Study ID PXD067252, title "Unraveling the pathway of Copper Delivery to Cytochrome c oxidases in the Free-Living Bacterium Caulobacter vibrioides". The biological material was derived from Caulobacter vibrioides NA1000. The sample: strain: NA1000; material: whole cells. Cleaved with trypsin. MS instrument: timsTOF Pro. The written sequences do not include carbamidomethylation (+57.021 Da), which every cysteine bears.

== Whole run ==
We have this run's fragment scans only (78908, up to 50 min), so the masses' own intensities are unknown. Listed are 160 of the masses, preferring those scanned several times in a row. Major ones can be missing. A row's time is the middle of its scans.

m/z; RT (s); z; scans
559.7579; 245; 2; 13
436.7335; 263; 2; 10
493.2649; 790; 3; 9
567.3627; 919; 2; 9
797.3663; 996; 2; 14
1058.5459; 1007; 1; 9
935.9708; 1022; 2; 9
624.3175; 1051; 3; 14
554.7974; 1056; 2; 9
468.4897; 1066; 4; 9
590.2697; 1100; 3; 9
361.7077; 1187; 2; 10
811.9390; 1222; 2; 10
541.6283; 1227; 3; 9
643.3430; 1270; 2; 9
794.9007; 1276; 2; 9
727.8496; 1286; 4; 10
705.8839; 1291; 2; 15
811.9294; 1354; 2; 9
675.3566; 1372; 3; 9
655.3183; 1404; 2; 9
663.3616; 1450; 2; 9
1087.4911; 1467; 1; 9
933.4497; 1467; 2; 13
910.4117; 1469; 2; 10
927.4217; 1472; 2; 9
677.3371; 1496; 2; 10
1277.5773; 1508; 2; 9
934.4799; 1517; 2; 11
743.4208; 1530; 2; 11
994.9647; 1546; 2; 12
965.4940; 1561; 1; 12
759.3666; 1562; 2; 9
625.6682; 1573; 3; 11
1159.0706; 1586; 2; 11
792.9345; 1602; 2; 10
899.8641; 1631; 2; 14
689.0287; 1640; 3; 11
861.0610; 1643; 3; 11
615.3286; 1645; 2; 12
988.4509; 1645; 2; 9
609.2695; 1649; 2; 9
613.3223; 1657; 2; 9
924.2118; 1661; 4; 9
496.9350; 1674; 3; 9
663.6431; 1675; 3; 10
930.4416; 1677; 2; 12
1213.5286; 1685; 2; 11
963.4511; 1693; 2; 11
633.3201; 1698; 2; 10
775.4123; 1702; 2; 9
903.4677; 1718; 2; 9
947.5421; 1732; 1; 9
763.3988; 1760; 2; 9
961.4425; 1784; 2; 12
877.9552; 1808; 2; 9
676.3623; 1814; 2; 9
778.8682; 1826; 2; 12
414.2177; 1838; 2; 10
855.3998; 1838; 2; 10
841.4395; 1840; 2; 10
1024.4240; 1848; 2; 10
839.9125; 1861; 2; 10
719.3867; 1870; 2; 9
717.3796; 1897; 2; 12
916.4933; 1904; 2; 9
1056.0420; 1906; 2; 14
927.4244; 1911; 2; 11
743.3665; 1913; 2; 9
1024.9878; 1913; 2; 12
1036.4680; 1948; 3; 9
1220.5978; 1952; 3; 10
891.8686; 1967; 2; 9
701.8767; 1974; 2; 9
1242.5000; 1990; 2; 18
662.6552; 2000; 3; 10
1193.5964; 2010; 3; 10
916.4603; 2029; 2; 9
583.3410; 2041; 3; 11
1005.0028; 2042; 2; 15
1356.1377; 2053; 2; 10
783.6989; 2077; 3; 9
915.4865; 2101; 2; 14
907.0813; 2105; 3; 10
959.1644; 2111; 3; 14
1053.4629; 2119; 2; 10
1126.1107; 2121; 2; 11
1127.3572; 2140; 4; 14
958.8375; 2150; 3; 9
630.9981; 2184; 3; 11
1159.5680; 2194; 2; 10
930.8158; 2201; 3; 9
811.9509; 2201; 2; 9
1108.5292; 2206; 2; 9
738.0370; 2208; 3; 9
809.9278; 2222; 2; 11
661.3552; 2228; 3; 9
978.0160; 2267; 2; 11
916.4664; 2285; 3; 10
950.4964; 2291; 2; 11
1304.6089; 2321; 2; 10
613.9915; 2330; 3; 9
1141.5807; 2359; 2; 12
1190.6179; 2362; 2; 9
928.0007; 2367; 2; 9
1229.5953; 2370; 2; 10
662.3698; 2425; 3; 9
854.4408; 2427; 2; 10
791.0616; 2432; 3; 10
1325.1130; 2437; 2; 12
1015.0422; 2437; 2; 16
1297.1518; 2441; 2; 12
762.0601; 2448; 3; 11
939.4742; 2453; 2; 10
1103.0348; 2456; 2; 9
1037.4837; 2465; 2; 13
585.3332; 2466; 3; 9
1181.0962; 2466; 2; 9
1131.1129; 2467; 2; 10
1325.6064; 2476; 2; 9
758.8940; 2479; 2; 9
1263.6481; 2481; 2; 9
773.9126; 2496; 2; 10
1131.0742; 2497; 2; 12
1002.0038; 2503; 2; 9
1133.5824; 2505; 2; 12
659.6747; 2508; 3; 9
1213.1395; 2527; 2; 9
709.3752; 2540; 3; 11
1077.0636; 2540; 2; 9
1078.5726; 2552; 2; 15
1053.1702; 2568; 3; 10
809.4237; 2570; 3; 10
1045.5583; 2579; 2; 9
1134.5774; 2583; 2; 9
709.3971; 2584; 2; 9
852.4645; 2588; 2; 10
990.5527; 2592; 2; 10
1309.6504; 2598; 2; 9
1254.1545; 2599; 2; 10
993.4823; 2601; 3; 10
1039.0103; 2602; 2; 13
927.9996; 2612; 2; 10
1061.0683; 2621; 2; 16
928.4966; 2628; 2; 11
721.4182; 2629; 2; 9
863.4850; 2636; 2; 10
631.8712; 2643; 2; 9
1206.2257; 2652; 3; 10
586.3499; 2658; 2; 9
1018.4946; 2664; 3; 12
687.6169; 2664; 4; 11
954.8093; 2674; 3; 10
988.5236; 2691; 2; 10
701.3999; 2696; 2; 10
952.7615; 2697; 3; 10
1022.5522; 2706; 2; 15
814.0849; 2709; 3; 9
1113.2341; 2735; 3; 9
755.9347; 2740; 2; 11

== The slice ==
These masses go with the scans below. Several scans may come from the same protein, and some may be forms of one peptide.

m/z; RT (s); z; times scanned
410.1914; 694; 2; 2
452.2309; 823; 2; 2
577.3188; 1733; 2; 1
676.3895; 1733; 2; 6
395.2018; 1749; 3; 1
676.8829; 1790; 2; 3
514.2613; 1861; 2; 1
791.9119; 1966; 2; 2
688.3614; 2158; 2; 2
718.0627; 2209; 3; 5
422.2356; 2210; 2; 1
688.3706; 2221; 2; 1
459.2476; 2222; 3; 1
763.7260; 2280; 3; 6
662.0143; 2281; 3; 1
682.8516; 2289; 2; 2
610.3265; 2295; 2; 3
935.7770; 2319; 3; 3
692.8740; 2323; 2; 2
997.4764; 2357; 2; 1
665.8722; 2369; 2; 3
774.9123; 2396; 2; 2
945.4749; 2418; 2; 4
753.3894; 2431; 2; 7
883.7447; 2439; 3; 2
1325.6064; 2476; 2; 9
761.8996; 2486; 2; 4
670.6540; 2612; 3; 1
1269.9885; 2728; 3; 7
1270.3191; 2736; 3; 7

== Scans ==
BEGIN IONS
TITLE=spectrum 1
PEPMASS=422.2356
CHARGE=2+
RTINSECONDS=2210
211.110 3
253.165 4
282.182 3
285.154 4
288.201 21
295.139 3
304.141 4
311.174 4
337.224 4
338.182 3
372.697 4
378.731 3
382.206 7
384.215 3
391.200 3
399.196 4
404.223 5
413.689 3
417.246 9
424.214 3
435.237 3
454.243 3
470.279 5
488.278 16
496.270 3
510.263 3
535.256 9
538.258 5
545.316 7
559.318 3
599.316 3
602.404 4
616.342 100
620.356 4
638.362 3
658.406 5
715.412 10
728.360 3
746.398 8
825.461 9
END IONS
Top hit: QVGAAELR, very strong
Source protein: TonB-dependent receptor (CCNA_02910, A0A0H3CBS1)
Interpreted peaks: 288.201: y2, 417.246: y3, 488.278: y4, 559.318: y5, 616.342: y6, 715.412: y7, 285.154: b3, 470.279: y4-H2O, 599.316: y6-NH3, 211.110: b2-NH3, 338.182: b4-H2O, 538.258: b6-H2O

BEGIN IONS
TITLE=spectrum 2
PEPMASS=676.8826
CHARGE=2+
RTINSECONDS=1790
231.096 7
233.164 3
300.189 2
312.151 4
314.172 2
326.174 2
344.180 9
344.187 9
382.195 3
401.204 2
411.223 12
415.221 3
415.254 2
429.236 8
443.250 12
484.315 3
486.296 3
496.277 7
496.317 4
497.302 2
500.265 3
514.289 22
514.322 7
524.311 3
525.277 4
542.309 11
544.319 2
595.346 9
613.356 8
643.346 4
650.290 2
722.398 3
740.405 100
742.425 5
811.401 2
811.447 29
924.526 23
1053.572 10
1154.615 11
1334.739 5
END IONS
Top hit: VVTQ(deam)LAPTPVGNR, very strong
Source protein: TonB-dependent receptor (CCNA_02910, A0A0H3CBS1)
Interpreted peaks: 643.346: y6, 740.405: y7, 924.526: y9, 1053.572: y10, 1154.615: y11, 300.189: b3, 429.236: b4, 542.309: b5, 613.356: b6, 811.447: b8, 525.277: y5-NH3, 722.398: y7-H2O, 411.223: b4-H2O, 524.311: b5-H2O, 595.346: b6-H2O, 514.322: a5, 231.096: TQ(deam) internal, 314.172: Q(deam)LA internal, 344.180: TQ(deam)L internal, 415.221: TQ(deam)LA internal, 443.250: VTQ(deam)L internal

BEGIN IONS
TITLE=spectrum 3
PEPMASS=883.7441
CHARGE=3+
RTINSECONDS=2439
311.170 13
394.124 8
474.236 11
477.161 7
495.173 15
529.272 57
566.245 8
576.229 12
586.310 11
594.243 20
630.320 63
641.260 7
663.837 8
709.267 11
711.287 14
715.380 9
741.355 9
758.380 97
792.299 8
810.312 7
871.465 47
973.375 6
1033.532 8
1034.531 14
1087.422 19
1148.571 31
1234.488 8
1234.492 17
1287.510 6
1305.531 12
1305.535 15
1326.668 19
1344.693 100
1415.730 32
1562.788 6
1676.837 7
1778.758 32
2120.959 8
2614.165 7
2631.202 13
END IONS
Top hit: YDDTVDTYNFAPVNYIQTPQER, very strong
Source protein: TonB-dependent receptor (CCNA_02910, A0A0H3CBS1)
Interpreted peaks: 529.272: y4, 630.320: y5, 758.380: y6, 871.465: y7, 1034.531: y8, 1148.571: y9, 1344.693: y11, 1415.730: y12, 1562.788: y13, 1676.837: y14, 394.124: b3, 495.173: b4, 594.243: b5, 709.267: b6, 810.312: b7, 973.375: b8, 1087.422: b9, 1234.488: b10, 1305.531: b11, 1778.758: b15, 2120.959: b18, 741.355: y6-NH3, 1326.668: y11-H2O, 663.837: y11-H2O 2+, 477.161: b4-H2O, 576.229: b5-H2O, 792.299: b7-H2O, 1287.510: b11-H2O, 566.245: a5, 311.170: PVN internal, 474.236: PVNY internal, 715.380: PVNYIQ internal

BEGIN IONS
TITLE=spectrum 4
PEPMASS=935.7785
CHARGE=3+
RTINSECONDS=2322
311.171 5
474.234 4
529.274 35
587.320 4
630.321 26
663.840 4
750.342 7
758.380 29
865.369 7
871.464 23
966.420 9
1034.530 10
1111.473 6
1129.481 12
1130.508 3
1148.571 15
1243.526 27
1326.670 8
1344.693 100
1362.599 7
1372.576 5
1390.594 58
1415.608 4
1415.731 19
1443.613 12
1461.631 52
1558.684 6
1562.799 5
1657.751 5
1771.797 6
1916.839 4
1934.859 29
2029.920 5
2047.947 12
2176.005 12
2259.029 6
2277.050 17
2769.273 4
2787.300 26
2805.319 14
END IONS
Against scan 3, this peptide measures about 156.10 Da heavier. The peaks in common include scan 3's y5, y6, y7, y8, y9, y11, y12 and y13. Shifted by that mass: scan 3's b5 to 750.342 (b6 here), b6 to 865.369 (b7 here), b7 to 966.420 (b8 here), b8 to 1129.481 (b9 here), b9 to 1243.526 (b10 here).
Top hit: RYDDTVDTYNFAPVNYIQTPQER, very strong
Source protein: TonB-dependent receptor (CCNA_02910, A0A0H3CBS1)
Interpreted peaks: 529.274: y4, 630.321: y5, 758.380: y6, 871.464: y7, 1034.530: y8, 1148.571: y9, 1344.693: y11, 1415.731: y12, 1562.799: y13, 750.342: b6, 865.369: b7, 966.420: b8, 1129.481: b9, 1243.526: b10, 1390.594: b11, 1461.631: b12, 1558.684: b13, 1657.751: b14, 1771.797: b15, 1934.859: b16, 2047.947: b17, 2176.005: b18, 2277.050: b19, 663.840: y11-H2O 2+, 1111.473: b9-H2O, 1372.576: b11-H2O, 1443.613: b12-H2O, 1916.839: b16-H2O, 2029.920: b17-H2O, 2259.029: b19-H2O, 1130.508: b19-NH3 2+, 1362.599: a11, 2805.319: prec, 311.171: PVN internal, 474.234: PVNY internal, 587.320: PVNYI internal

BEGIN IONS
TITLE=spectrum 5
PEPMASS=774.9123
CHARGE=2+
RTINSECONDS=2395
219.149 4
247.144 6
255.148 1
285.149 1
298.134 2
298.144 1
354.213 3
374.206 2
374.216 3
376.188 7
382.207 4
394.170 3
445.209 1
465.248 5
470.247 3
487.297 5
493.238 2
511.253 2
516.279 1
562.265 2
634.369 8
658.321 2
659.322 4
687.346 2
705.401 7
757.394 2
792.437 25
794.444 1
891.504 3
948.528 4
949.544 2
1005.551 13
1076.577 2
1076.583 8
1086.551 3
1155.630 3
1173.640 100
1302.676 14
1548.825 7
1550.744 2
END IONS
Top hit: VFEPAGGVSAFIQAR, very strong
Source protein: FeaR-family transcriptional regulator (CCNA_00750, A0A0H3C670)
Interpreted peaks: 374.216: y3, 487.297: y4, 634.369: y5, 705.401: y6, 792.437: y7, 891.504: y8, 948.528: y9, 1005.551: y10, 1076.583: y11, 1173.640: y12, 1302.676: y13, 247.144: b2, 376.188: b3, 658.321: b7, 757.394: b8, 1155.630: y12-H2O, 219.149: a2, 1548.825: prec, 382.207: PAGGV internal, 445.209: FEPA internal

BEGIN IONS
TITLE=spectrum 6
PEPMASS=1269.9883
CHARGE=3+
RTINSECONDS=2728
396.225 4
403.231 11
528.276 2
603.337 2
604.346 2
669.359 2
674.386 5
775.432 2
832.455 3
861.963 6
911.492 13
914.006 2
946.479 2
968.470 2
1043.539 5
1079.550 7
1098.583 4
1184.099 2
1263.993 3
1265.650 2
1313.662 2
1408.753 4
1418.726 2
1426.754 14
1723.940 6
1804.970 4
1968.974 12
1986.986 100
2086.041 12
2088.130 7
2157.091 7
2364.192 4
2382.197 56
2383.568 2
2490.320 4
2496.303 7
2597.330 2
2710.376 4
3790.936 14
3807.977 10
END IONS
Top hit: ASGVVNTENLLNTLPQAVPGITSNVNNGSNGTATVDLR, strong
Source protein: TonB-dependent receptor (CCNA_02910, A0A0H3CBS1)
Interpreted peaks: 403.231: y3, 603.337: y5, 674.386: y6, 775.432: y7, 832.455: y8, 946.479: y9, 1986.986: y20, 2086.041: y21, 1043.539: y21 2+, 2157.091: y22, 2382.197: y24, 2710.376: y27, 528.276: b6, 1098.583: b11, 1313.662: b13, 1426.754: b14, 2490.320: b25, 1968.974: y20-H2O, 2364.192: y24-H2O, 396.225: b5-H2O, 968.470: b10-NH3, 1408.753: b14-H2O, 1804.970: b18-NH3, 1263.993: prec-H2O 3+

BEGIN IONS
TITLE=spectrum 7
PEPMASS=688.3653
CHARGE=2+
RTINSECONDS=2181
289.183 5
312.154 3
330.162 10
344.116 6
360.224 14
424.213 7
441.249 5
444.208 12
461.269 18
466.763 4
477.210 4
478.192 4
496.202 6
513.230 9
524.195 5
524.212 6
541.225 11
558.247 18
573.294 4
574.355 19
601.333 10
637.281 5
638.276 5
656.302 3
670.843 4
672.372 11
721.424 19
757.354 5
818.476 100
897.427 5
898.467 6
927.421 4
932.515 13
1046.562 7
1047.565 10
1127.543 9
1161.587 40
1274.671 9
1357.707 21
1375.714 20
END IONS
Top hit: TLDNNPFLTAAAK, very strong
Source protein: TonB-dependent receptor (CCNA_02910, A0A0H3CBS1)
Interpreted peaks: 289.183: y3, 360.224: y4, 461.269: y5, 574.355: y6, 721.424: y7, 818.476: y8, 932.515: y9, 466.763: y9 2+, 1046.562: y10, 1161.587: y11, 1274.671: y12, 330.162: b3, 444.208: b4, 558.247: b5, 312.154: b3-H2O, 541.225: b5-NH3, 638.276: b6-NH3, 1375.714: prec, 344.116: DNN internal, 601.333: PFLTAA internal

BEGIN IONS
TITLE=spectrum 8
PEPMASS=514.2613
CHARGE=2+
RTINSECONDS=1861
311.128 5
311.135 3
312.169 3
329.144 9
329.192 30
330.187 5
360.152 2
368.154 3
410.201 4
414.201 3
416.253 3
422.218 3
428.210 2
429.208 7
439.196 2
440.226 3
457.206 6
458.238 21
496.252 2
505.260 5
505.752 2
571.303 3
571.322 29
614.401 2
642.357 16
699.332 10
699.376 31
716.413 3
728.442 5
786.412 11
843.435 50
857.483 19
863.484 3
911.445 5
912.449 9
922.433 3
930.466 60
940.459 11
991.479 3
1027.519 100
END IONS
Top hit: PSGSGAIEPGR, very strong
Source protein: TonB-dependent receptor (CCNA_02910, A0A0H3CBS1)
Interpreted peaks: 329.192: y3, 458.238: y4, 571.322: y5, 642.357: y6, 699.376: y7, 786.412: y8, 843.435: y9, 422.218: y9 2+, 930.466: y10, 329.144: b4, 457.206: b6, 699.332: b8, 312.169: y3-NH3, 440.226: y4-H2O, 912.449: y10-H2O, 311.135: b4-H2O, 368.154: b5-H2O, 439.196: b6-H2O, 429.208: a6, 505.260: prec-H2O 2+, 505.752: prec-NH3 2+, 1027.519: prec

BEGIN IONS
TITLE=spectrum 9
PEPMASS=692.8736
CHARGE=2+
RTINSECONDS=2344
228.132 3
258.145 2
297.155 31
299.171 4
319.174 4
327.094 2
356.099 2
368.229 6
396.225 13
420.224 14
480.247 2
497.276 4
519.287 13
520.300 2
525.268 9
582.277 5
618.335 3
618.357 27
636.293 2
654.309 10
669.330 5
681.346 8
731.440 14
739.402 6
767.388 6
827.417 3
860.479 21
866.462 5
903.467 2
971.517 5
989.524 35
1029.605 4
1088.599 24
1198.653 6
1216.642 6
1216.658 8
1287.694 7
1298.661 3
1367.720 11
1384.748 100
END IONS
Top hit: PAQVEEIVVTGSR, very strong
Source protein: TonB-dependent receptor (CCNA_02910, A0A0H3CBS1)
Interpreted peaks: 319.174: y3, 420.224: y4, 519.287: y5, 618.357: y6, 731.440: y7, 860.479: y8, 989.524: y9, 1088.599: y10, 1216.658: y11, 1287.694: y12, 297.155: b3, 396.225: b4, 525.268: b5, 654.309: b6, 767.388: b7, 866.462: b8, 971.517: y9-H2O, 1198.653: y11-H2O, 636.293: b6-H2O, 368.229: a4, 497.276: a5, 739.402: a7, 1384.748: prec, 258.145: VTG internal, 299.171: AQV internal

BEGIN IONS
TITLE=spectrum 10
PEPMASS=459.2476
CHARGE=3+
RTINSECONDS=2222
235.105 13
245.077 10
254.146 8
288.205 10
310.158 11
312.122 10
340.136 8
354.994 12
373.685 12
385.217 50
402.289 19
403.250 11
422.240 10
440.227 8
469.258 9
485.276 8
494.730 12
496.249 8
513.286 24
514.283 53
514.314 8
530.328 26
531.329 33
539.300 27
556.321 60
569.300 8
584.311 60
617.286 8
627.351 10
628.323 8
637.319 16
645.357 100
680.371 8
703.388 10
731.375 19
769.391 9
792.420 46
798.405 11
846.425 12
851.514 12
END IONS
Top hit: RLDQAFDEIIR, very strong
Source protein: FeaR-family transcriptional regulator (CCNA_00750, A0A0H3C670)
Interpreted peaks: 288.205: y2, 530.328: y4, 645.357: y5, 792.420: y6, 385.217: b3, 513.286: b4, 584.311: b5, 731.375: b6, 846.425: b7, 627.351: y5-H2O, 628.323: y5-NH3, 496.249: b4-NH3, 556.321: a5, 703.388: a6, 245.077: DE internal

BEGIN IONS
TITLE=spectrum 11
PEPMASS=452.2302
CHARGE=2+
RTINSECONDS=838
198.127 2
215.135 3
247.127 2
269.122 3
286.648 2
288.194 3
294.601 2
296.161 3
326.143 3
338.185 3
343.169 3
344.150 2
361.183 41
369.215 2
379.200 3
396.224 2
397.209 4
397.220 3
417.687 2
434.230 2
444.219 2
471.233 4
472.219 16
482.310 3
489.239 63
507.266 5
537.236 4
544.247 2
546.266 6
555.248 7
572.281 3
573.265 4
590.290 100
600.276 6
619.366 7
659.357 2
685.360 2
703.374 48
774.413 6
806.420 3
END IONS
Top hit: EALTQGQ(deam)R, strong
Source protein: TonB-dependent receptor (CCNA_02910, A0A0H3CBS1)
Interpreted peaks: 361.183: y3, 489.239: y4, 590.290: y5, 703.374: y6, 774.413: y7, 471.233: y4-H2O, 472.219: y4-NH3, 572.281: y5-H2O, 573.265: y5-NH3, 685.360: y6-H2O, 379.200: y7-NH3 2+, 296.161: b3-H2O, 397.209: b4-H2O

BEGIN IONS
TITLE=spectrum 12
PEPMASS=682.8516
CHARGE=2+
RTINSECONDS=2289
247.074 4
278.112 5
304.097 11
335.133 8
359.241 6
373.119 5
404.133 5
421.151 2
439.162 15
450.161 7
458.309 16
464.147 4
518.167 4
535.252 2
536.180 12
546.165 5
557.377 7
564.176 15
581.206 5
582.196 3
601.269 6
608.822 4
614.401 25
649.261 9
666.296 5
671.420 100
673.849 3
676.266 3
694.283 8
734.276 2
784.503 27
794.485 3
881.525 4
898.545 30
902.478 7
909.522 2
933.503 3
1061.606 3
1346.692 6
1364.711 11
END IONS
Top hit: MDGYNLGGVVLAR, very strong
Source protein: FeaR-family transcriptional regulator (CCNA_00750, A0A0H3C670)
Interpreted peaks: 359.241: y3, 458.309: y4, 557.377: y5, 614.401: y6, 671.420: y7, 784.503: y8, 898.545: y9, 1061.606: y10, 247.074: b2, 304.097: b3, 581.206: b5, 694.283: b6, 881.525: y9-NH3, 608.822: y12-NH3 2+, 564.176: b5-NH3, 676.266: b6-H2O, 734.276: b7-NH3, 666.296: a6, 673.849: prec-H2O 2+, 278.112: YN internal, 335.133: GYN internal, 450.161: DGYN internal

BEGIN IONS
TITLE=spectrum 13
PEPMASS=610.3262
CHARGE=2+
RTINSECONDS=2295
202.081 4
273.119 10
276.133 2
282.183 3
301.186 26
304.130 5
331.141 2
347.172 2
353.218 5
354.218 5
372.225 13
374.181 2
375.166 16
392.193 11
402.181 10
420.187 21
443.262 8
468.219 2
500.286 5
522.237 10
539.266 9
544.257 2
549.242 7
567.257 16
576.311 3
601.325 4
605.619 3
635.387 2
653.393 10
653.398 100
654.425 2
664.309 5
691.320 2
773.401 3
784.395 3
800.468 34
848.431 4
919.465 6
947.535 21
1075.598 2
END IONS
Top hit: SGGAFFPIAAPGK, very strong
Source protein: DUF1285 domain-containing protein (CCNA_00411, A0A0H3C596)
Interpreted peaks: 301.186: y3, 372.225: y4, 443.262: y5, 653.398: y7, 800.468: y8, 947.535: y9, 1075.598: y11, 202.081: b3, 273.119: b4, 420.187: b5, 567.257: b6, 664.309: b7, 848.431: b9, 919.465: b10, 402.181: b5-H2O, 549.242: b6-H2O, 392.193: a5, 601.325: prec-H2O 2+, 276.133: GAF internal, 282.183: PIA internal, 353.218: PIAA internal

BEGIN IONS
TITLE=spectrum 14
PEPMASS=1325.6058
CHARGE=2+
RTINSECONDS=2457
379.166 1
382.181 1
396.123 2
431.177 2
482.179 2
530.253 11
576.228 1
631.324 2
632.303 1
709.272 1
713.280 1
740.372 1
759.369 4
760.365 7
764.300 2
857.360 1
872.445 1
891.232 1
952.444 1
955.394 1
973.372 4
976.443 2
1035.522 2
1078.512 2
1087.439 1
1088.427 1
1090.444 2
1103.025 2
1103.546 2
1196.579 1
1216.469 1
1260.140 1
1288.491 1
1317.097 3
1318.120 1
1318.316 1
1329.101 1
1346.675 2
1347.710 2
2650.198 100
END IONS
Relative to scan 3, the neutral mass is about 0.99 Da heavier. Recurring here: that scan's b6, b8 and b9. Shifted by that mass: scan 3's y4 to 530.253, y6 to 759.369, y7 to 872.445, y8 to 1035.522.
Top hit: YDDTVDTYNFAPVNYIQTPQ(deam)ER, strong
Source protein: TonB-dependent receptor (CCNA_02910, A0A0H3CBS1)
Interpreted peaks: 530.253: y4, 759.369: y6, 872.445: y7, 1035.522: y8, 1078.512: y18 2+, 709.272: b6, 973.372: b8, 1087.439: b9, 576.228: b5-H2O, 1216.469: b10-H2O, 1288.491: b11-NH3, 1317.097: prec-NH3 2+, 2650.198: prec

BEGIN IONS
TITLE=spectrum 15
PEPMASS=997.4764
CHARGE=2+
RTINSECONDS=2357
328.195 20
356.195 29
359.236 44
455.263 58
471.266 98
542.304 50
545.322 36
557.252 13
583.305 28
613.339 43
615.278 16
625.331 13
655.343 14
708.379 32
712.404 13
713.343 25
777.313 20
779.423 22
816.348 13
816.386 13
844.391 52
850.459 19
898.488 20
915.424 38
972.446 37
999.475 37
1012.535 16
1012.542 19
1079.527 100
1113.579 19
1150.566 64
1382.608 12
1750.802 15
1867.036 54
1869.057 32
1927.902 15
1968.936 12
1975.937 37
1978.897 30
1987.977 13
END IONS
Top hit: VGAQVEEMAGGDAAYWAIR, very strong
Source protein: Acetyltransferase, GNAT family (CCNA_01789, A0A0H3C8U3)
Interpreted peaks: 359.236: y3, 545.322: y4, 708.379: y5, 779.423: y6, 850.459: y7, 1079.527: y10, 1150.566: y11, 356.195: b4, 455.263: b5, 713.343: b7, 844.391: b8, 915.424: b9, 972.446: b10
Further peaks fit a co-eluting peptide: GNANSFGFSTGGWVAAPAAGR (2+), giving 471.266: y5, 542.304: y6, 613.339: y7, 898.488: y9, 1012.535: y11, 1113.579: y12, 1382.608: b14

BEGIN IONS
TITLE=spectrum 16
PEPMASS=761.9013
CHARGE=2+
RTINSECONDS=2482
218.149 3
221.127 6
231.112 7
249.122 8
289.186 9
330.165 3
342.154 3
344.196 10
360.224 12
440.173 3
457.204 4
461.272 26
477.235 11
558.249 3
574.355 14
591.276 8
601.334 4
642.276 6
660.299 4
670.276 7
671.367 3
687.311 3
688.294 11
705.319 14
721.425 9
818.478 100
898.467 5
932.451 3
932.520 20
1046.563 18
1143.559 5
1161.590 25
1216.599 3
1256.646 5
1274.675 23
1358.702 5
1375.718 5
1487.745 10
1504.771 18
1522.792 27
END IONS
Relative to scan 7, this peptide measures about 147.07 Da heavier. Recurring here: scan 7's y5, y6, y7, y8, y9, y10, y11 and y12. Shifted by that mass: scan 7's b3 to 477.235 (b4 here), b4 to 591.276 (b5 here), b5 to 705.319 (b6 here).
Top hit: FTLDNNPFLTAAAK, very strong
Source protein: TonB-dependent receptor (CCNA_02910, A0A0H3CBS1)
Interpreted peaks: 218.149: y2, 289.186: y3, 360.224: y4, 461.272: y5, 574.355: y6, 721.425: y7, 818.478: y8, 932.520: y9, 1046.563: y10, 1161.590: y11, 1274.675: y12, 1375.718: y13, 249.122: b2, 477.235: b4, 591.276: b5, 705.319: b6, 1358.702: y13-NH3, 231.112: b2-H2O, 344.196: b3-H2O, 687.311: b6-H2O, 688.294: b6-NH3, 1216.599: b11-H2O, 221.127: a2, 1522.792: prec, 330.165: TLD internal, 457.204: LDNN internal, 601.334: PFLTAA internal

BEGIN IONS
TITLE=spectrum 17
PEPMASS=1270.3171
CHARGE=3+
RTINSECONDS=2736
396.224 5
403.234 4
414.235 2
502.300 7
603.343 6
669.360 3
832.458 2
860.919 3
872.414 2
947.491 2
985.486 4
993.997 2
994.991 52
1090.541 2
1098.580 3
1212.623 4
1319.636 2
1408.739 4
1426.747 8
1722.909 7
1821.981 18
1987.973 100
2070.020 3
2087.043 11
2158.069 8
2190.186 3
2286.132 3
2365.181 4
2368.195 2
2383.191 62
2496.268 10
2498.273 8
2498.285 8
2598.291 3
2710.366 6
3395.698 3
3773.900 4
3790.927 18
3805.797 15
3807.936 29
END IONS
Top hit: ASGVVNTENLLNTLPQAVPGITSNVNNGSN(deam)GTATVDLR, weak or ASGVVNTENLLNTLPQAVPGITSNVNN(deam)GSNGTATVDLR, weak or ASGVVNTENLLNTLPQAVPGITSNVN(deam)NGSNGTATVDLR, very weak
Localization is not certain.
Source protein: TonB-dependent receptor (CCNA_02910, A0A0H3CBS1)
Interpreted peaks for the first candidate: 403.234: y3, 502.300: y4, 603.343: y5, 832.458: y8, 947.491: y9, 1319.636: y13, 860.919: y17 2+, 1987.973: y20, 2087.043: y21, 2158.069: y22, 2286.132: y23, 2383.191: y24, 2496.268: y25, 3395.698: y33, 414.235: b5, 872.414: b9, 985.486: b10, 1098.580: b11, 1212.623: b12, 1426.747: b14, 1722.909: b17, 1821.981: b18, 2190.186: b22, 2070.020: y21-NH3, 2365.181: y24-H2O, 396.224: b5-H2O, 1408.739: b14-H2O

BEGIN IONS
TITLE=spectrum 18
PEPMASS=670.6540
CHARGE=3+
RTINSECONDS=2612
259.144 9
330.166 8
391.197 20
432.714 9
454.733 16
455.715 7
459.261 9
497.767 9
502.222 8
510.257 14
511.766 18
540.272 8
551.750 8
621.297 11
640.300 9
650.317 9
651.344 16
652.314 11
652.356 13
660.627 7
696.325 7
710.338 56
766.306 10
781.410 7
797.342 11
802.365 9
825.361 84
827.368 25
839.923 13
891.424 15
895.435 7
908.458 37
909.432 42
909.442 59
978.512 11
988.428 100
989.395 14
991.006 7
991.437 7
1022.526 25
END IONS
Top hit: FKDIFQEIYDAEYAEK with an M+1 precursor, strong
Source protein: Isocitrate dehydrogenase [NADP] (CCNA_02607, A0A0H3C9I5)
Interpreted peaks: 510.257: y4, 710.338: y6, 825.361: y7, 988.428: y8, 391.197: b3, 651.344: b5, 908.458: b7, 454.733: b7 2+, 650.317: b10 2+, 330.166: y3-NH3, 621.297: y5-H2O, 259.144: b2-NH3, 891.424: b7-NH3

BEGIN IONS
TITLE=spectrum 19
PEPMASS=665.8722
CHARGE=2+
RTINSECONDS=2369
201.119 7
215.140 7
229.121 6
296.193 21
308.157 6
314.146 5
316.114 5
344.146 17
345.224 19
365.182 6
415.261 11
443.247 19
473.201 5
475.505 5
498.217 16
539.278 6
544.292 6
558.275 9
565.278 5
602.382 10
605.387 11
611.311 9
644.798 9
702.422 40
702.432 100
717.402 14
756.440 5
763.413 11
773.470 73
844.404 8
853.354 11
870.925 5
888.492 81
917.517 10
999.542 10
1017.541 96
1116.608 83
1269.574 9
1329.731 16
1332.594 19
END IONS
Top hit: ITVEDAPFIAVR, very strong
Source protein: DUF1285 domain-containing protein (CCNA_00411, A0A0H3C596)
Interpreted peaks: 345.224: y3, 605.387: y5, 702.432: y6, 773.470: y7, 888.492: y8, 1017.541: y9, 1116.608: y10, 215.140: b2, 443.247: b4, 558.275: b5, 756.440: y7-NH3, 999.542: y9-H2O, 296.193: b3-H2O, 611.311: b6-H2O, 316.114: EDA internal, 344.146: VED internal

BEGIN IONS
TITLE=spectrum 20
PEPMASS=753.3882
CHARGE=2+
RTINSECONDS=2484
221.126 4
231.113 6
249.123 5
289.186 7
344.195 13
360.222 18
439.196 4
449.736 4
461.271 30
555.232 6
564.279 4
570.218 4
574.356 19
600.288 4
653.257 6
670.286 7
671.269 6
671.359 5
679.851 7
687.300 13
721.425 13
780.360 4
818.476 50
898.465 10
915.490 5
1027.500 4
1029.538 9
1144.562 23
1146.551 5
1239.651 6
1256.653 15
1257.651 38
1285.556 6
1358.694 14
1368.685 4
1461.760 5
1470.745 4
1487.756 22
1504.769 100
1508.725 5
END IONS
Against scan 16, the neutral mass is about 17.03 Da lighter. The peaks in common include scan 16's b2, y3, y4, y5, y6, y7 and y8. Moved by the same mass: scan 16's y9 to 915.490, y10 to 1029.538, y11 to 1144.562, y12 to 1257.651, y13 to 1358.694.
Top hit: FTLDNN(-nh3)PFLTAAAK, moderate
Source protein: TonB-dependent receptor (CCNA_02910, A0A0H3CBS1), if the peptide is right
Interpreted peaks: 289.186: y3, 360.222: y4, 461.271: y5, 574.356: y6, 721.425: y7, 818.476: y8, 915.490: y9, 1029.538: y10, 1144.562: y11, 1257.651: y12, 1358.694: y13, 679.851: y13 2+, 249.123: b2, 1146.551: b10, 898.465: y9-NH3, 449.736: y9-NH3 2+, 564.279: y11-NH3 2+, 231.113: b2-H2O, 344.195: b3-H2O, 670.286: b6-H2O, 671.269: b6-NH3, 221.126: a2

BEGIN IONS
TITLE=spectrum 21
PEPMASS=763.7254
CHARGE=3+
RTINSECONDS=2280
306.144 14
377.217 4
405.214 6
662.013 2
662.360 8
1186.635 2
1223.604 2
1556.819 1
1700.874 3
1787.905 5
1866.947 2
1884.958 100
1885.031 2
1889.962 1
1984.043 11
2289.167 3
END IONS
Top hit: TGFVPSGSGAIEPGRVDPFVSGR, strong
Source protein: TonB-dependent receptor (CCNA_02910, A0A0H3CBS1)
Interpreted peaks: 662.360: y6, 1186.635: y11, 1556.819: y15, 1700.874: y17, 1787.905: y18, 1884.958: y19, 1984.043: y20, 662.013: y20 3+, 306.144: b3, 405.214: b4, 1866.947: y19-H2O, 377.217: a4, 2289.167: prec

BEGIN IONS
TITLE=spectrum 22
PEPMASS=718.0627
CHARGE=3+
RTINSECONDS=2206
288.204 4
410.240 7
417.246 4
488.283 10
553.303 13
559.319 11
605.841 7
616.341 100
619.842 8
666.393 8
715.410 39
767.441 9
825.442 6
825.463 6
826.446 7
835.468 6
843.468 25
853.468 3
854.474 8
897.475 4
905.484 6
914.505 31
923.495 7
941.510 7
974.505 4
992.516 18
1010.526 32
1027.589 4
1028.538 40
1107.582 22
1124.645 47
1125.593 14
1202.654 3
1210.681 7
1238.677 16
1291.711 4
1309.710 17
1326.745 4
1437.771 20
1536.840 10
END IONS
Compared with scan 1, this peptide measures about 1308.71 Da heavier. Shared peaks include scan 1's y2, y3, y4, y5, y6 and y7.
Top hit: IARPDLTSSSPIAQVGAAELR, very strong
Source protein: TonB-dependent receptor (CCNA_02910, A0A0H3CBS1)
Interpreted peaks: 288.204: y2, 417.246: y3, 488.283: y4, 559.319: y5, 616.341: y6, 715.410: y7, 843.468: y8, 914.505: y9, 1027.589: y10, 1124.645: y11, 666.393: b6, 767.441: b7, 854.474: b8, 941.510: b9, 1028.538: b10, 1125.593: b11, 1238.677: b12, 619.842: b12 2+, 1309.710: b13, 1437.771: b14, 1536.840: b15, 825.463: y8-H2O, 826.446: y8-NH3, 897.475: y9-NH3, 923.495: b9-H2O, 1010.526: b10-H2O, 1107.582: b11-H2O, 1291.711: b13-H2O, 1210.681: a12, 410.240: PIAQ internal

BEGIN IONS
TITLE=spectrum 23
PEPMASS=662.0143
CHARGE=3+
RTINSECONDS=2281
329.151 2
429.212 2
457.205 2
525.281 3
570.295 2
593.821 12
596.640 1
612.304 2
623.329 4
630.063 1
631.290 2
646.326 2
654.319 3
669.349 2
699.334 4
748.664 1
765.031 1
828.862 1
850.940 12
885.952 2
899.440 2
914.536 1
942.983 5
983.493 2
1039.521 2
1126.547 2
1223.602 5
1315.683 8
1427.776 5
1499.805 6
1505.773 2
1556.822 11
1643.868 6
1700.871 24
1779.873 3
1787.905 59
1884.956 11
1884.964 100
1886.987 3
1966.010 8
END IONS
Relative to scan 21, the neutral mass is about 305.13 Da lighter. Shared peaks include scan 21's y15, y17, y18 and y19.
Top hit: VPSGSGAIEPGRVDPFVSGR, strong
Source protein: TonB-dependent receptor (CCNA_02910, A0A0H3CBS1)
Interpreted peaks: 593.821: y11 2+, 1315.683: y12, 1499.805: y14, 1556.822: y15, 1643.868: y16, 1700.871: y17, 850.940: y17 2+, 1787.905: y18, 596.640: y18 3+, 1884.956: y19, 942.983: y19 2+, 885.952: y18-NH3 2+, 457.205: PSGSGA internal, 525.281: PGRVD internal

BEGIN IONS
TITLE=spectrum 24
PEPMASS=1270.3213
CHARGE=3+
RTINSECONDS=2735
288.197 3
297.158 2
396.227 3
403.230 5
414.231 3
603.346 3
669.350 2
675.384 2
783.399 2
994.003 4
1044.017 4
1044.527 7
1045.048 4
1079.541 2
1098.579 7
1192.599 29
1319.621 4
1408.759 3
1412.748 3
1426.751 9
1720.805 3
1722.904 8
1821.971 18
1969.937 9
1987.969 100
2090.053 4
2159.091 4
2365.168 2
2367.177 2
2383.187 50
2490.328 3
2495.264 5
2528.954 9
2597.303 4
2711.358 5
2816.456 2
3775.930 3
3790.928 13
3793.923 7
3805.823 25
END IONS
Top hit: ASGVVNTENLLNTLPQAVPGITSNVNN(deam)GSNGTATVDLR, weak or ASGVVNTENLLNTLPQAVPGITSNVNNGSN(deam)GTATVDLR, very weak or ASGVVNTENLLNTLPQAVPGITSNVN(deam)NGSNGTATVDLR, very weak
Localization is not certain.
Source protein: TonB-dependent receptor (CCNA_02910, A0A0H3CBS1)
Interpreted peaks for the first candidate: 403.230: y3, 603.346: y5, 1319.621: y13, 1720.805: y17, 1987.969: y20, 1044.017: y21 2+, 1079.541: y22 2+, 2383.187: y24, 2597.303: y26, 2711.358: y27, 414.231: b5, 1098.579: b11, 1426.751: b14, 1722.904: b17, 1821.971: b18, 2490.328: b25, 2365.168: y24-H2O, 297.158: b4-H2O, 396.227: b5-H2O, 1044.527: y21 2+ iso1

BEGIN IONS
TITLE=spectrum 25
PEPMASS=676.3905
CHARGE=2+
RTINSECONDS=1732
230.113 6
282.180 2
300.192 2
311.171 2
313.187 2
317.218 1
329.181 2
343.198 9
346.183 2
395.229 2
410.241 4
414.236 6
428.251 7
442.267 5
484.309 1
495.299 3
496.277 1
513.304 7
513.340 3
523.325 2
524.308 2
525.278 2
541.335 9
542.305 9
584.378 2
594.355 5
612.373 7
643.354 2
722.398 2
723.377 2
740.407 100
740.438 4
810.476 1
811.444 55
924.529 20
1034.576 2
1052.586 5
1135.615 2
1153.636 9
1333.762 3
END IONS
Relative to scan 2, the neutral mass is about 0.98 Da lighter. Shared peaks include that scan's b3, y6, y7 and y9. Shifted by that mass: that scan's b4 to 428.251, b5 to 541.335, b6 to 612.373, b8 to 810.476, y10 to 1052.586.
Top hit: VVTQLAPTPVGNR, very strong
Source protein: TonB-dependent receptor (CCNA_02910, A0A0H3CBS1)
Interpreted peaks: 346.183: y3, 542.305: y5, 643.354: y6, 740.407: y7, 811.444: y8, 924.529: y9, 1052.586: y10, 1153.636: y11, 300.192: b3, 428.251: b4, 541.335: b5, 612.373: b6, 810.476: b8, 525.278: y5-NH3, 722.398: y7-H2O, 723.377: y7-NH3, 1034.576: y10-H2O, 1135.615: y11-H2O, 282.180: b3-H2O, 410.241: b4-H2O, 523.325: b5-H2O, 524.308: b5-NH3, 513.340: a5, 584.378: a6, 230.113: TQ internal, 311.171: VTQ-H2O internal, 313.187: QLA internal, 329.181: VTQ internal, 343.198: TQL internal, 395.229: PTPV internal, 414.236: TQLA internal, 442.267: VTQL internal

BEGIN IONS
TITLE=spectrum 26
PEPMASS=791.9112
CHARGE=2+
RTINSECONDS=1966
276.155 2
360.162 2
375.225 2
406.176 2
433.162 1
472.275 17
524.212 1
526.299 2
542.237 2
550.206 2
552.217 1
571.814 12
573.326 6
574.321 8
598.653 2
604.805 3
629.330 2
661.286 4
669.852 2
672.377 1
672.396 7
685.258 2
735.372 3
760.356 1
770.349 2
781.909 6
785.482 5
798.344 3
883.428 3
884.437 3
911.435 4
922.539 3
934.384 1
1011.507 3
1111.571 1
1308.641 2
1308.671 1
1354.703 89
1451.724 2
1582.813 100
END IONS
Top hit: LDPDGYHLVTPVEK, very strong
Source protein: DUF1285 domain-containing protein (CCNA_00411, A0A0H3C596)
Interpreted peaks: 276.155: y2, 375.225: y3, 472.275: y4, 573.326: y5, 672.396: y6, 785.482: y7, 922.539: y8, 571.814: y10 2+, 629.330: y11 2+, 1354.703: y12, 735.372: y13 2+, 661.286: b6, 798.344: b7, 911.435: b8, 604.805: b11 2+, 1451.724: y13-H2O, 770.349: a7, 883.428: a8, 1582.813: prec, 884.437: a8 iso1

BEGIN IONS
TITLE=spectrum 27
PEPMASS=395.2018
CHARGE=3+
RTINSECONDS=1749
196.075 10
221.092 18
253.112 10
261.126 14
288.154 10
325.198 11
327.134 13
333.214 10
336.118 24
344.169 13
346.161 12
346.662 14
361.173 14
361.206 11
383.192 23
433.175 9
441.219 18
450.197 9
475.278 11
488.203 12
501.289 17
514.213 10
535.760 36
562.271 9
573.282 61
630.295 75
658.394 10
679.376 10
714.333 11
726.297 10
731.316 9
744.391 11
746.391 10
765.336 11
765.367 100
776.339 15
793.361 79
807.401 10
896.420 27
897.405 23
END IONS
Top hit: LGFRPDGYMK, weak
Source protein: Acetyltransferase, GNAT family (CCNA_01789, A0A0H3C8U3), if the peptide is right
Interpreted peaks: 441.219: y3, 535.760: y9 2+, 261.126: y2-NH3, 346.662: y6-H2O 2+

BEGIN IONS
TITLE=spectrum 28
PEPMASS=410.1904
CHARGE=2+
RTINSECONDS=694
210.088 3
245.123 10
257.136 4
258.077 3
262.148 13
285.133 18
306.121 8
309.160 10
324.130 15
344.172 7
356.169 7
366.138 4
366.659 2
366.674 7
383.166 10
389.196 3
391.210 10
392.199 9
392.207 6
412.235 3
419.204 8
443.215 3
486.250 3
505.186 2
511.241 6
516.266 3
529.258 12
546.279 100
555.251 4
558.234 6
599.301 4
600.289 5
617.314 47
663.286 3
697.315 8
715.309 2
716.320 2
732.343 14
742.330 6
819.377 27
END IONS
Top hit: SDAHFSR, strong
Source protein: FeaR-family transcriptional regulator (CCNA_00750, A0A0H3C670)
Interpreted peaks: 262.148: y2, 546.279: y4, 617.314: y5, 309.160: y5 2+, 732.343: y6, 366.674: y6 2+, 558.234: b5, 245.123: y2-NH3, 391.210: y3-H2O, 392.199: y3-NH3, 529.258: y4-NH3, 599.301: y5-H2O, 600.289: y5-NH3, 715.309: y6-NH3, 819.377: prec, 285.133: HF internal, 324.130: DAH internal, 356.169: AHF internal

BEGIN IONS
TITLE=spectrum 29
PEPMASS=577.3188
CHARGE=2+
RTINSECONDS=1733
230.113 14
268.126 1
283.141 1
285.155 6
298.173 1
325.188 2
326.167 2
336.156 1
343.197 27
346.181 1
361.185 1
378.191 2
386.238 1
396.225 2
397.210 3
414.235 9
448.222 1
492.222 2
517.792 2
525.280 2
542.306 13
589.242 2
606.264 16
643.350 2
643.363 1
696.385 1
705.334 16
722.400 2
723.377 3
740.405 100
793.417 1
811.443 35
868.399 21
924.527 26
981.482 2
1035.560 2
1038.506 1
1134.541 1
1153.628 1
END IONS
Compared with scan 25, this peptide measures about 198.14 Da lighter. Recurring here: scan 25's y3, y5, y6, y7, y8 and y9. Moved by the same mass: scan 25's b4 to 230.113 (b2 here), b5 to 343.197 (b3 here), b6 to 414.235 (b4 here).
Top hit: TQLAPTPVGNR, very strong
Source protein: TonB-dependent receptor (CCNA_02910, A0A0H3CBS1)
Interpreted peaks: 346.181: y3, 542.306: y5, 643.350: y6, 740.405: y7, 811.443: y8, 924.527: y9, 230.113: b2, 343.197: b3, 414.235: b4, 525.280: y5-NH3, 722.400: y7-H2O, 723.377: y7-NH3, 1035.560: y10-NH3, 517.792: y10-H2O 2+, 325.188: b3-H2O, 326.167: b3-NH3, 396.225: b4-H2O, 397.210: b4-NH3, 386.238: a4, 1153.628: prec, 298.173: TPV internal

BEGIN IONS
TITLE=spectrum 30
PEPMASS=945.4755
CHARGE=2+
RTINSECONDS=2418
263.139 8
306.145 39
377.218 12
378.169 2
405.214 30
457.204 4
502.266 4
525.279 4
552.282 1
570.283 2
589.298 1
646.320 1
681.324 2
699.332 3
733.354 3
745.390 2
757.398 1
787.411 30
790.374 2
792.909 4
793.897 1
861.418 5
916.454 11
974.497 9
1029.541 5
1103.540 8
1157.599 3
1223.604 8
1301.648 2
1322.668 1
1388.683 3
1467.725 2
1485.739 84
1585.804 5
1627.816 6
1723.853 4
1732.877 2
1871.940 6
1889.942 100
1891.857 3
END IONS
Compared with scan 21, this peptide measures about 399.22 Da lighter. Shared peaks include scan 21's b3 and b4. Shifted by that mass: that scan's y6 to 263.139 (y2 here), y11 to 787.411 (y7 here), y15 to 1157.599 (y11 here), y17 to 1301.648 (y13 here), y18 to 1388.683 (y14 here).
Top hit: TGFVPSGSGAIEPGRVDPF, very strong
Source protein: TonB-dependent receptor (CCNA_02910, A0A0H3CBS1)
Interpreted peaks: 263.139: y2, 378.169: y3, 787.411: y7, 916.454: y8, 1029.541: y9, 1157.599: y11, 1301.648: y13, 1388.683: y14, 1485.739: y15, 792.909: y16 2+, 306.145: b3, 405.214: b4, 502.266: b5, 589.298: b6, 646.320: b7, 733.354: b8, 790.374: b9, 861.418: b10, 974.497: b11, 1103.540: b12, 1627.816: b17, 1467.725: y15-H2O, 377.218: a4, 1889.942: prec, 457.204: PSGSGA internal, 525.279: PGRVD internal

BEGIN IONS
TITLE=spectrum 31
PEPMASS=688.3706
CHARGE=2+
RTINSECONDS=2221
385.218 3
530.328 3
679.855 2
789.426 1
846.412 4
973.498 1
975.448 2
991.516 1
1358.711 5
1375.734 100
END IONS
The same neutral mass as scan 10, in a different charge state and at about the same time. Shared peaks include scan 10's b3, b7 and y4.
Top hit: RLDQAFDEIIR, strong
Source protein: FeaR-family transcriptional regulator (CCNA_00750, A0A0H3C670)
Interpreted peaks: 530.328: y4, 991.516: y8, 385.218: b3, 846.412: b7, 975.448: b8, 973.498: y8-H2O, 679.855: prec-NH3 2+, 1375.734: prec

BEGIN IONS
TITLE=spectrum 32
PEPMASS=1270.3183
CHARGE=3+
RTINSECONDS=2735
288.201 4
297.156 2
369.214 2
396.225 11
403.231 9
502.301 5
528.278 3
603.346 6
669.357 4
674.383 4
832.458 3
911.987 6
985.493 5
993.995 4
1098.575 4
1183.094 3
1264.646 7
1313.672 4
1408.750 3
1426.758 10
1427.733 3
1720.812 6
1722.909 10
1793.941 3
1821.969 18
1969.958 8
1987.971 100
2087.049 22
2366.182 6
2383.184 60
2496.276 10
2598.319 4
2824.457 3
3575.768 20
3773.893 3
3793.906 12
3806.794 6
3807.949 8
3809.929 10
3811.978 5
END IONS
Top hit: ASGVVNTENLLNTLPQAVPGITSNVNN(deam)GSNGTATVDLR, weak or ASGVVNTENLLNTLPQAVPGITSNVNNGSN(deam)GTATVDLR, very weak or ASGVVNTENLLNTLPQAVPGITSN(deam)VNNGSNGTATVDLR, very weak or ASGVVNTENLLNTLPQAVPGITSNVN(deam)NGSNGTATVDLR, very weak
Localization is not certain.
Source protein: TonB-dependent receptor (CCNA_02910, A0A0H3CBS1)
Interpreted peaks for the first candidate: 288.201: y2, 403.231: y3, 502.301: y4, 603.346: y5, 674.383: y6, 832.458: y8, 1720.812: y17, 1987.971: y20, 2087.049: y21, 2383.184: y24, 2496.276: y25, 2824.457: y28, 528.278: b6, 985.493: b10, 1098.575: b11, 1313.672: b13, 1426.758: b14, 1722.909: b17, 1821.969: b18, 1969.958: y20-H2O, 2366.182: y24-NH3, 1183.094: y24-H2O 2+, 297.156: b4-H2O, 396.225: b5-H2O, 1408.750: b14-H2O, 1264.646: prec-NH3 3+, 369.214: PGIT internal

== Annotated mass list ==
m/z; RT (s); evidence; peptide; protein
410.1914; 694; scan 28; SDAHFSR; FeaR-family transcriptional regulator (A0A0H3C670)
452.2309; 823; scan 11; EALTQGQ(deam)R; TonB-dependent receptor (A0A0H3CBS1)
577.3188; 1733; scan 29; TQLAPTPVGNR; TonB-dependent receptor (A0A0H3CBS1)
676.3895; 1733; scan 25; VVTQLAPTPVGNR; TonB-dependent receptor (A0A0H3CBS1)
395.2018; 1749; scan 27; LGFRPDGYMK (uncertain); Acetyltransferase, GNAT family (A0A0H3C8U3), if the peptide is right
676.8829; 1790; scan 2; VVTQ(deam)LAPTPVGNR; TonB-dependent receptor (A0A0H3CBS1)
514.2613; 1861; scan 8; PSGSGAIEPGR; TonB-dependent receptor (A0A0H3CBS1)
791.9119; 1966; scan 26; LDPDGYHLVTPVEK; DUF1285 domain-containing protein (A0A0H3C596)
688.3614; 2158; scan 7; TLDNNPFLTAAAK; TonB-dependent receptor (A0A0H3CBS1)
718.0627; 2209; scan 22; IARPDLTSSSPIAQVGAAELR; TonB-dependent receptor (A0A0H3CBS1)
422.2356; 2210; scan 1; QVGAAELR; TonB-dependent receptor (A0A0H3CBS1)
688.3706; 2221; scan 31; RLDQAFDEIIR; FeaR-family transcriptional regulator (A0A0H3C670)
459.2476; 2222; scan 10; RLDQAFDEIIR; FeaR-family transcriptional regulator (A0A0H3C670)
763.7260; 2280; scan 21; TGFVPSGSGAIEPGRVDPFVSGR; TonB-dependent receptor (A0A0H3CBS1)
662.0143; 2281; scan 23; VPSGSGAIEPGRVDPFVSGR; TonB-dependent receptor (A0A0H3CBS1)
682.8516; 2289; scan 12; MDGYNLGGVVLAR; FeaR-family transcriptional regulator (A0A0H3C670)
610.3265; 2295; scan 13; SGGAFFPIAAPGK; DUF1285 domain-containing protein (A0A0H3C596)
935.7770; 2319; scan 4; RYDDTVDTYNFAPVNYIQTPQER; TonB-dependent receptor (A0A0H3CBS1)
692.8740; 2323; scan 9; PAQVEEIVVTGSR; TonB-dependent receptor (A0A0H3CBS1)
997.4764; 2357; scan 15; VGAQVEEMAGGDAAYWAIR; Acetyltransferase, GNAT family (A0A0H3C8U3)
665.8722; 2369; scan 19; ITVEDAPFIAVR; DUF1285 domain-containing protein (A0A0H3C596)
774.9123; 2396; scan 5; VFEPAGGVSAFIQAR; FeaR-family transcriptional regulator (A0A0H3C670)
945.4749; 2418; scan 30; TGFVPSGSGAIEPGRVDPF; TonB-dependent receptor (A0A0H3CBS1)
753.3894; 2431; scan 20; FTLDNN(-nh3)PFLTAAAK (uncertain); TonB-dependent receptor (A0A0H3CBS1), if the peptide is right
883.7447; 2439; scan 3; YDDTVDTYNFAPVNYIQTPQER; TonB-dependent receptor (A0A0H3CBS1)
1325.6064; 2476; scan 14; YDDTVDTYNFAPVNYIQTPQ(deam)ER; TonB-dependent receptor (A0A0H3CBS1)
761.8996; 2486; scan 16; FTLDNNPFLTAAAK; TonB-dependent receptor (A0A0H3CBS1)
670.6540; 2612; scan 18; FKDIFQEIYDAEYAEK with an M+1 precursor; Isocitrate dehydrogenase [NADP] (A0A0H3C9I5)
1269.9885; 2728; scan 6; ASGVVNTENLLNTLPQAVPGITSNVNNGSNGTATVDLR; TonB-dependent receptor (A0A0H3CBS1)
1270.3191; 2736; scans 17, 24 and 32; ASGVVNTENLLNTLPQAVPGITSNVNNGSN(deam)GTATVDLR (site uncertain); TonB-dependent receptor (A0A0H3CBS1)

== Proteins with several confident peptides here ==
- Scans 1, 2, 3, 4, 6, 7, 8, 9, 11, 14, 16, 17, 21, 22, 23, 24, 25, 29, 30 and 32: 15 peptides of TonB-dependent receptor (CCNA_02910, A0A0H3CBS1). These scans cover residues 35-106, 219-226, 241-263, 290-312, 340-352 and 356-369 of its 979 residues. Scan 20 may belong here too.
- Scans 5, 10, 12, 28 and 31: 4 peptides of FeaR-family transcriptional regulator (CCNA_00750, A0A0H3C670). These scans cover residues 48-60, 250-275 and 294-300 of its 342 residues.
- Scans 13, 19 and 26: 3 peptides of DUF1285 domain-containing protein (CCNA_00411, A0A0H3C596). These scans cover residues 71-84, 87-98 and 172-184 of its 187 residues.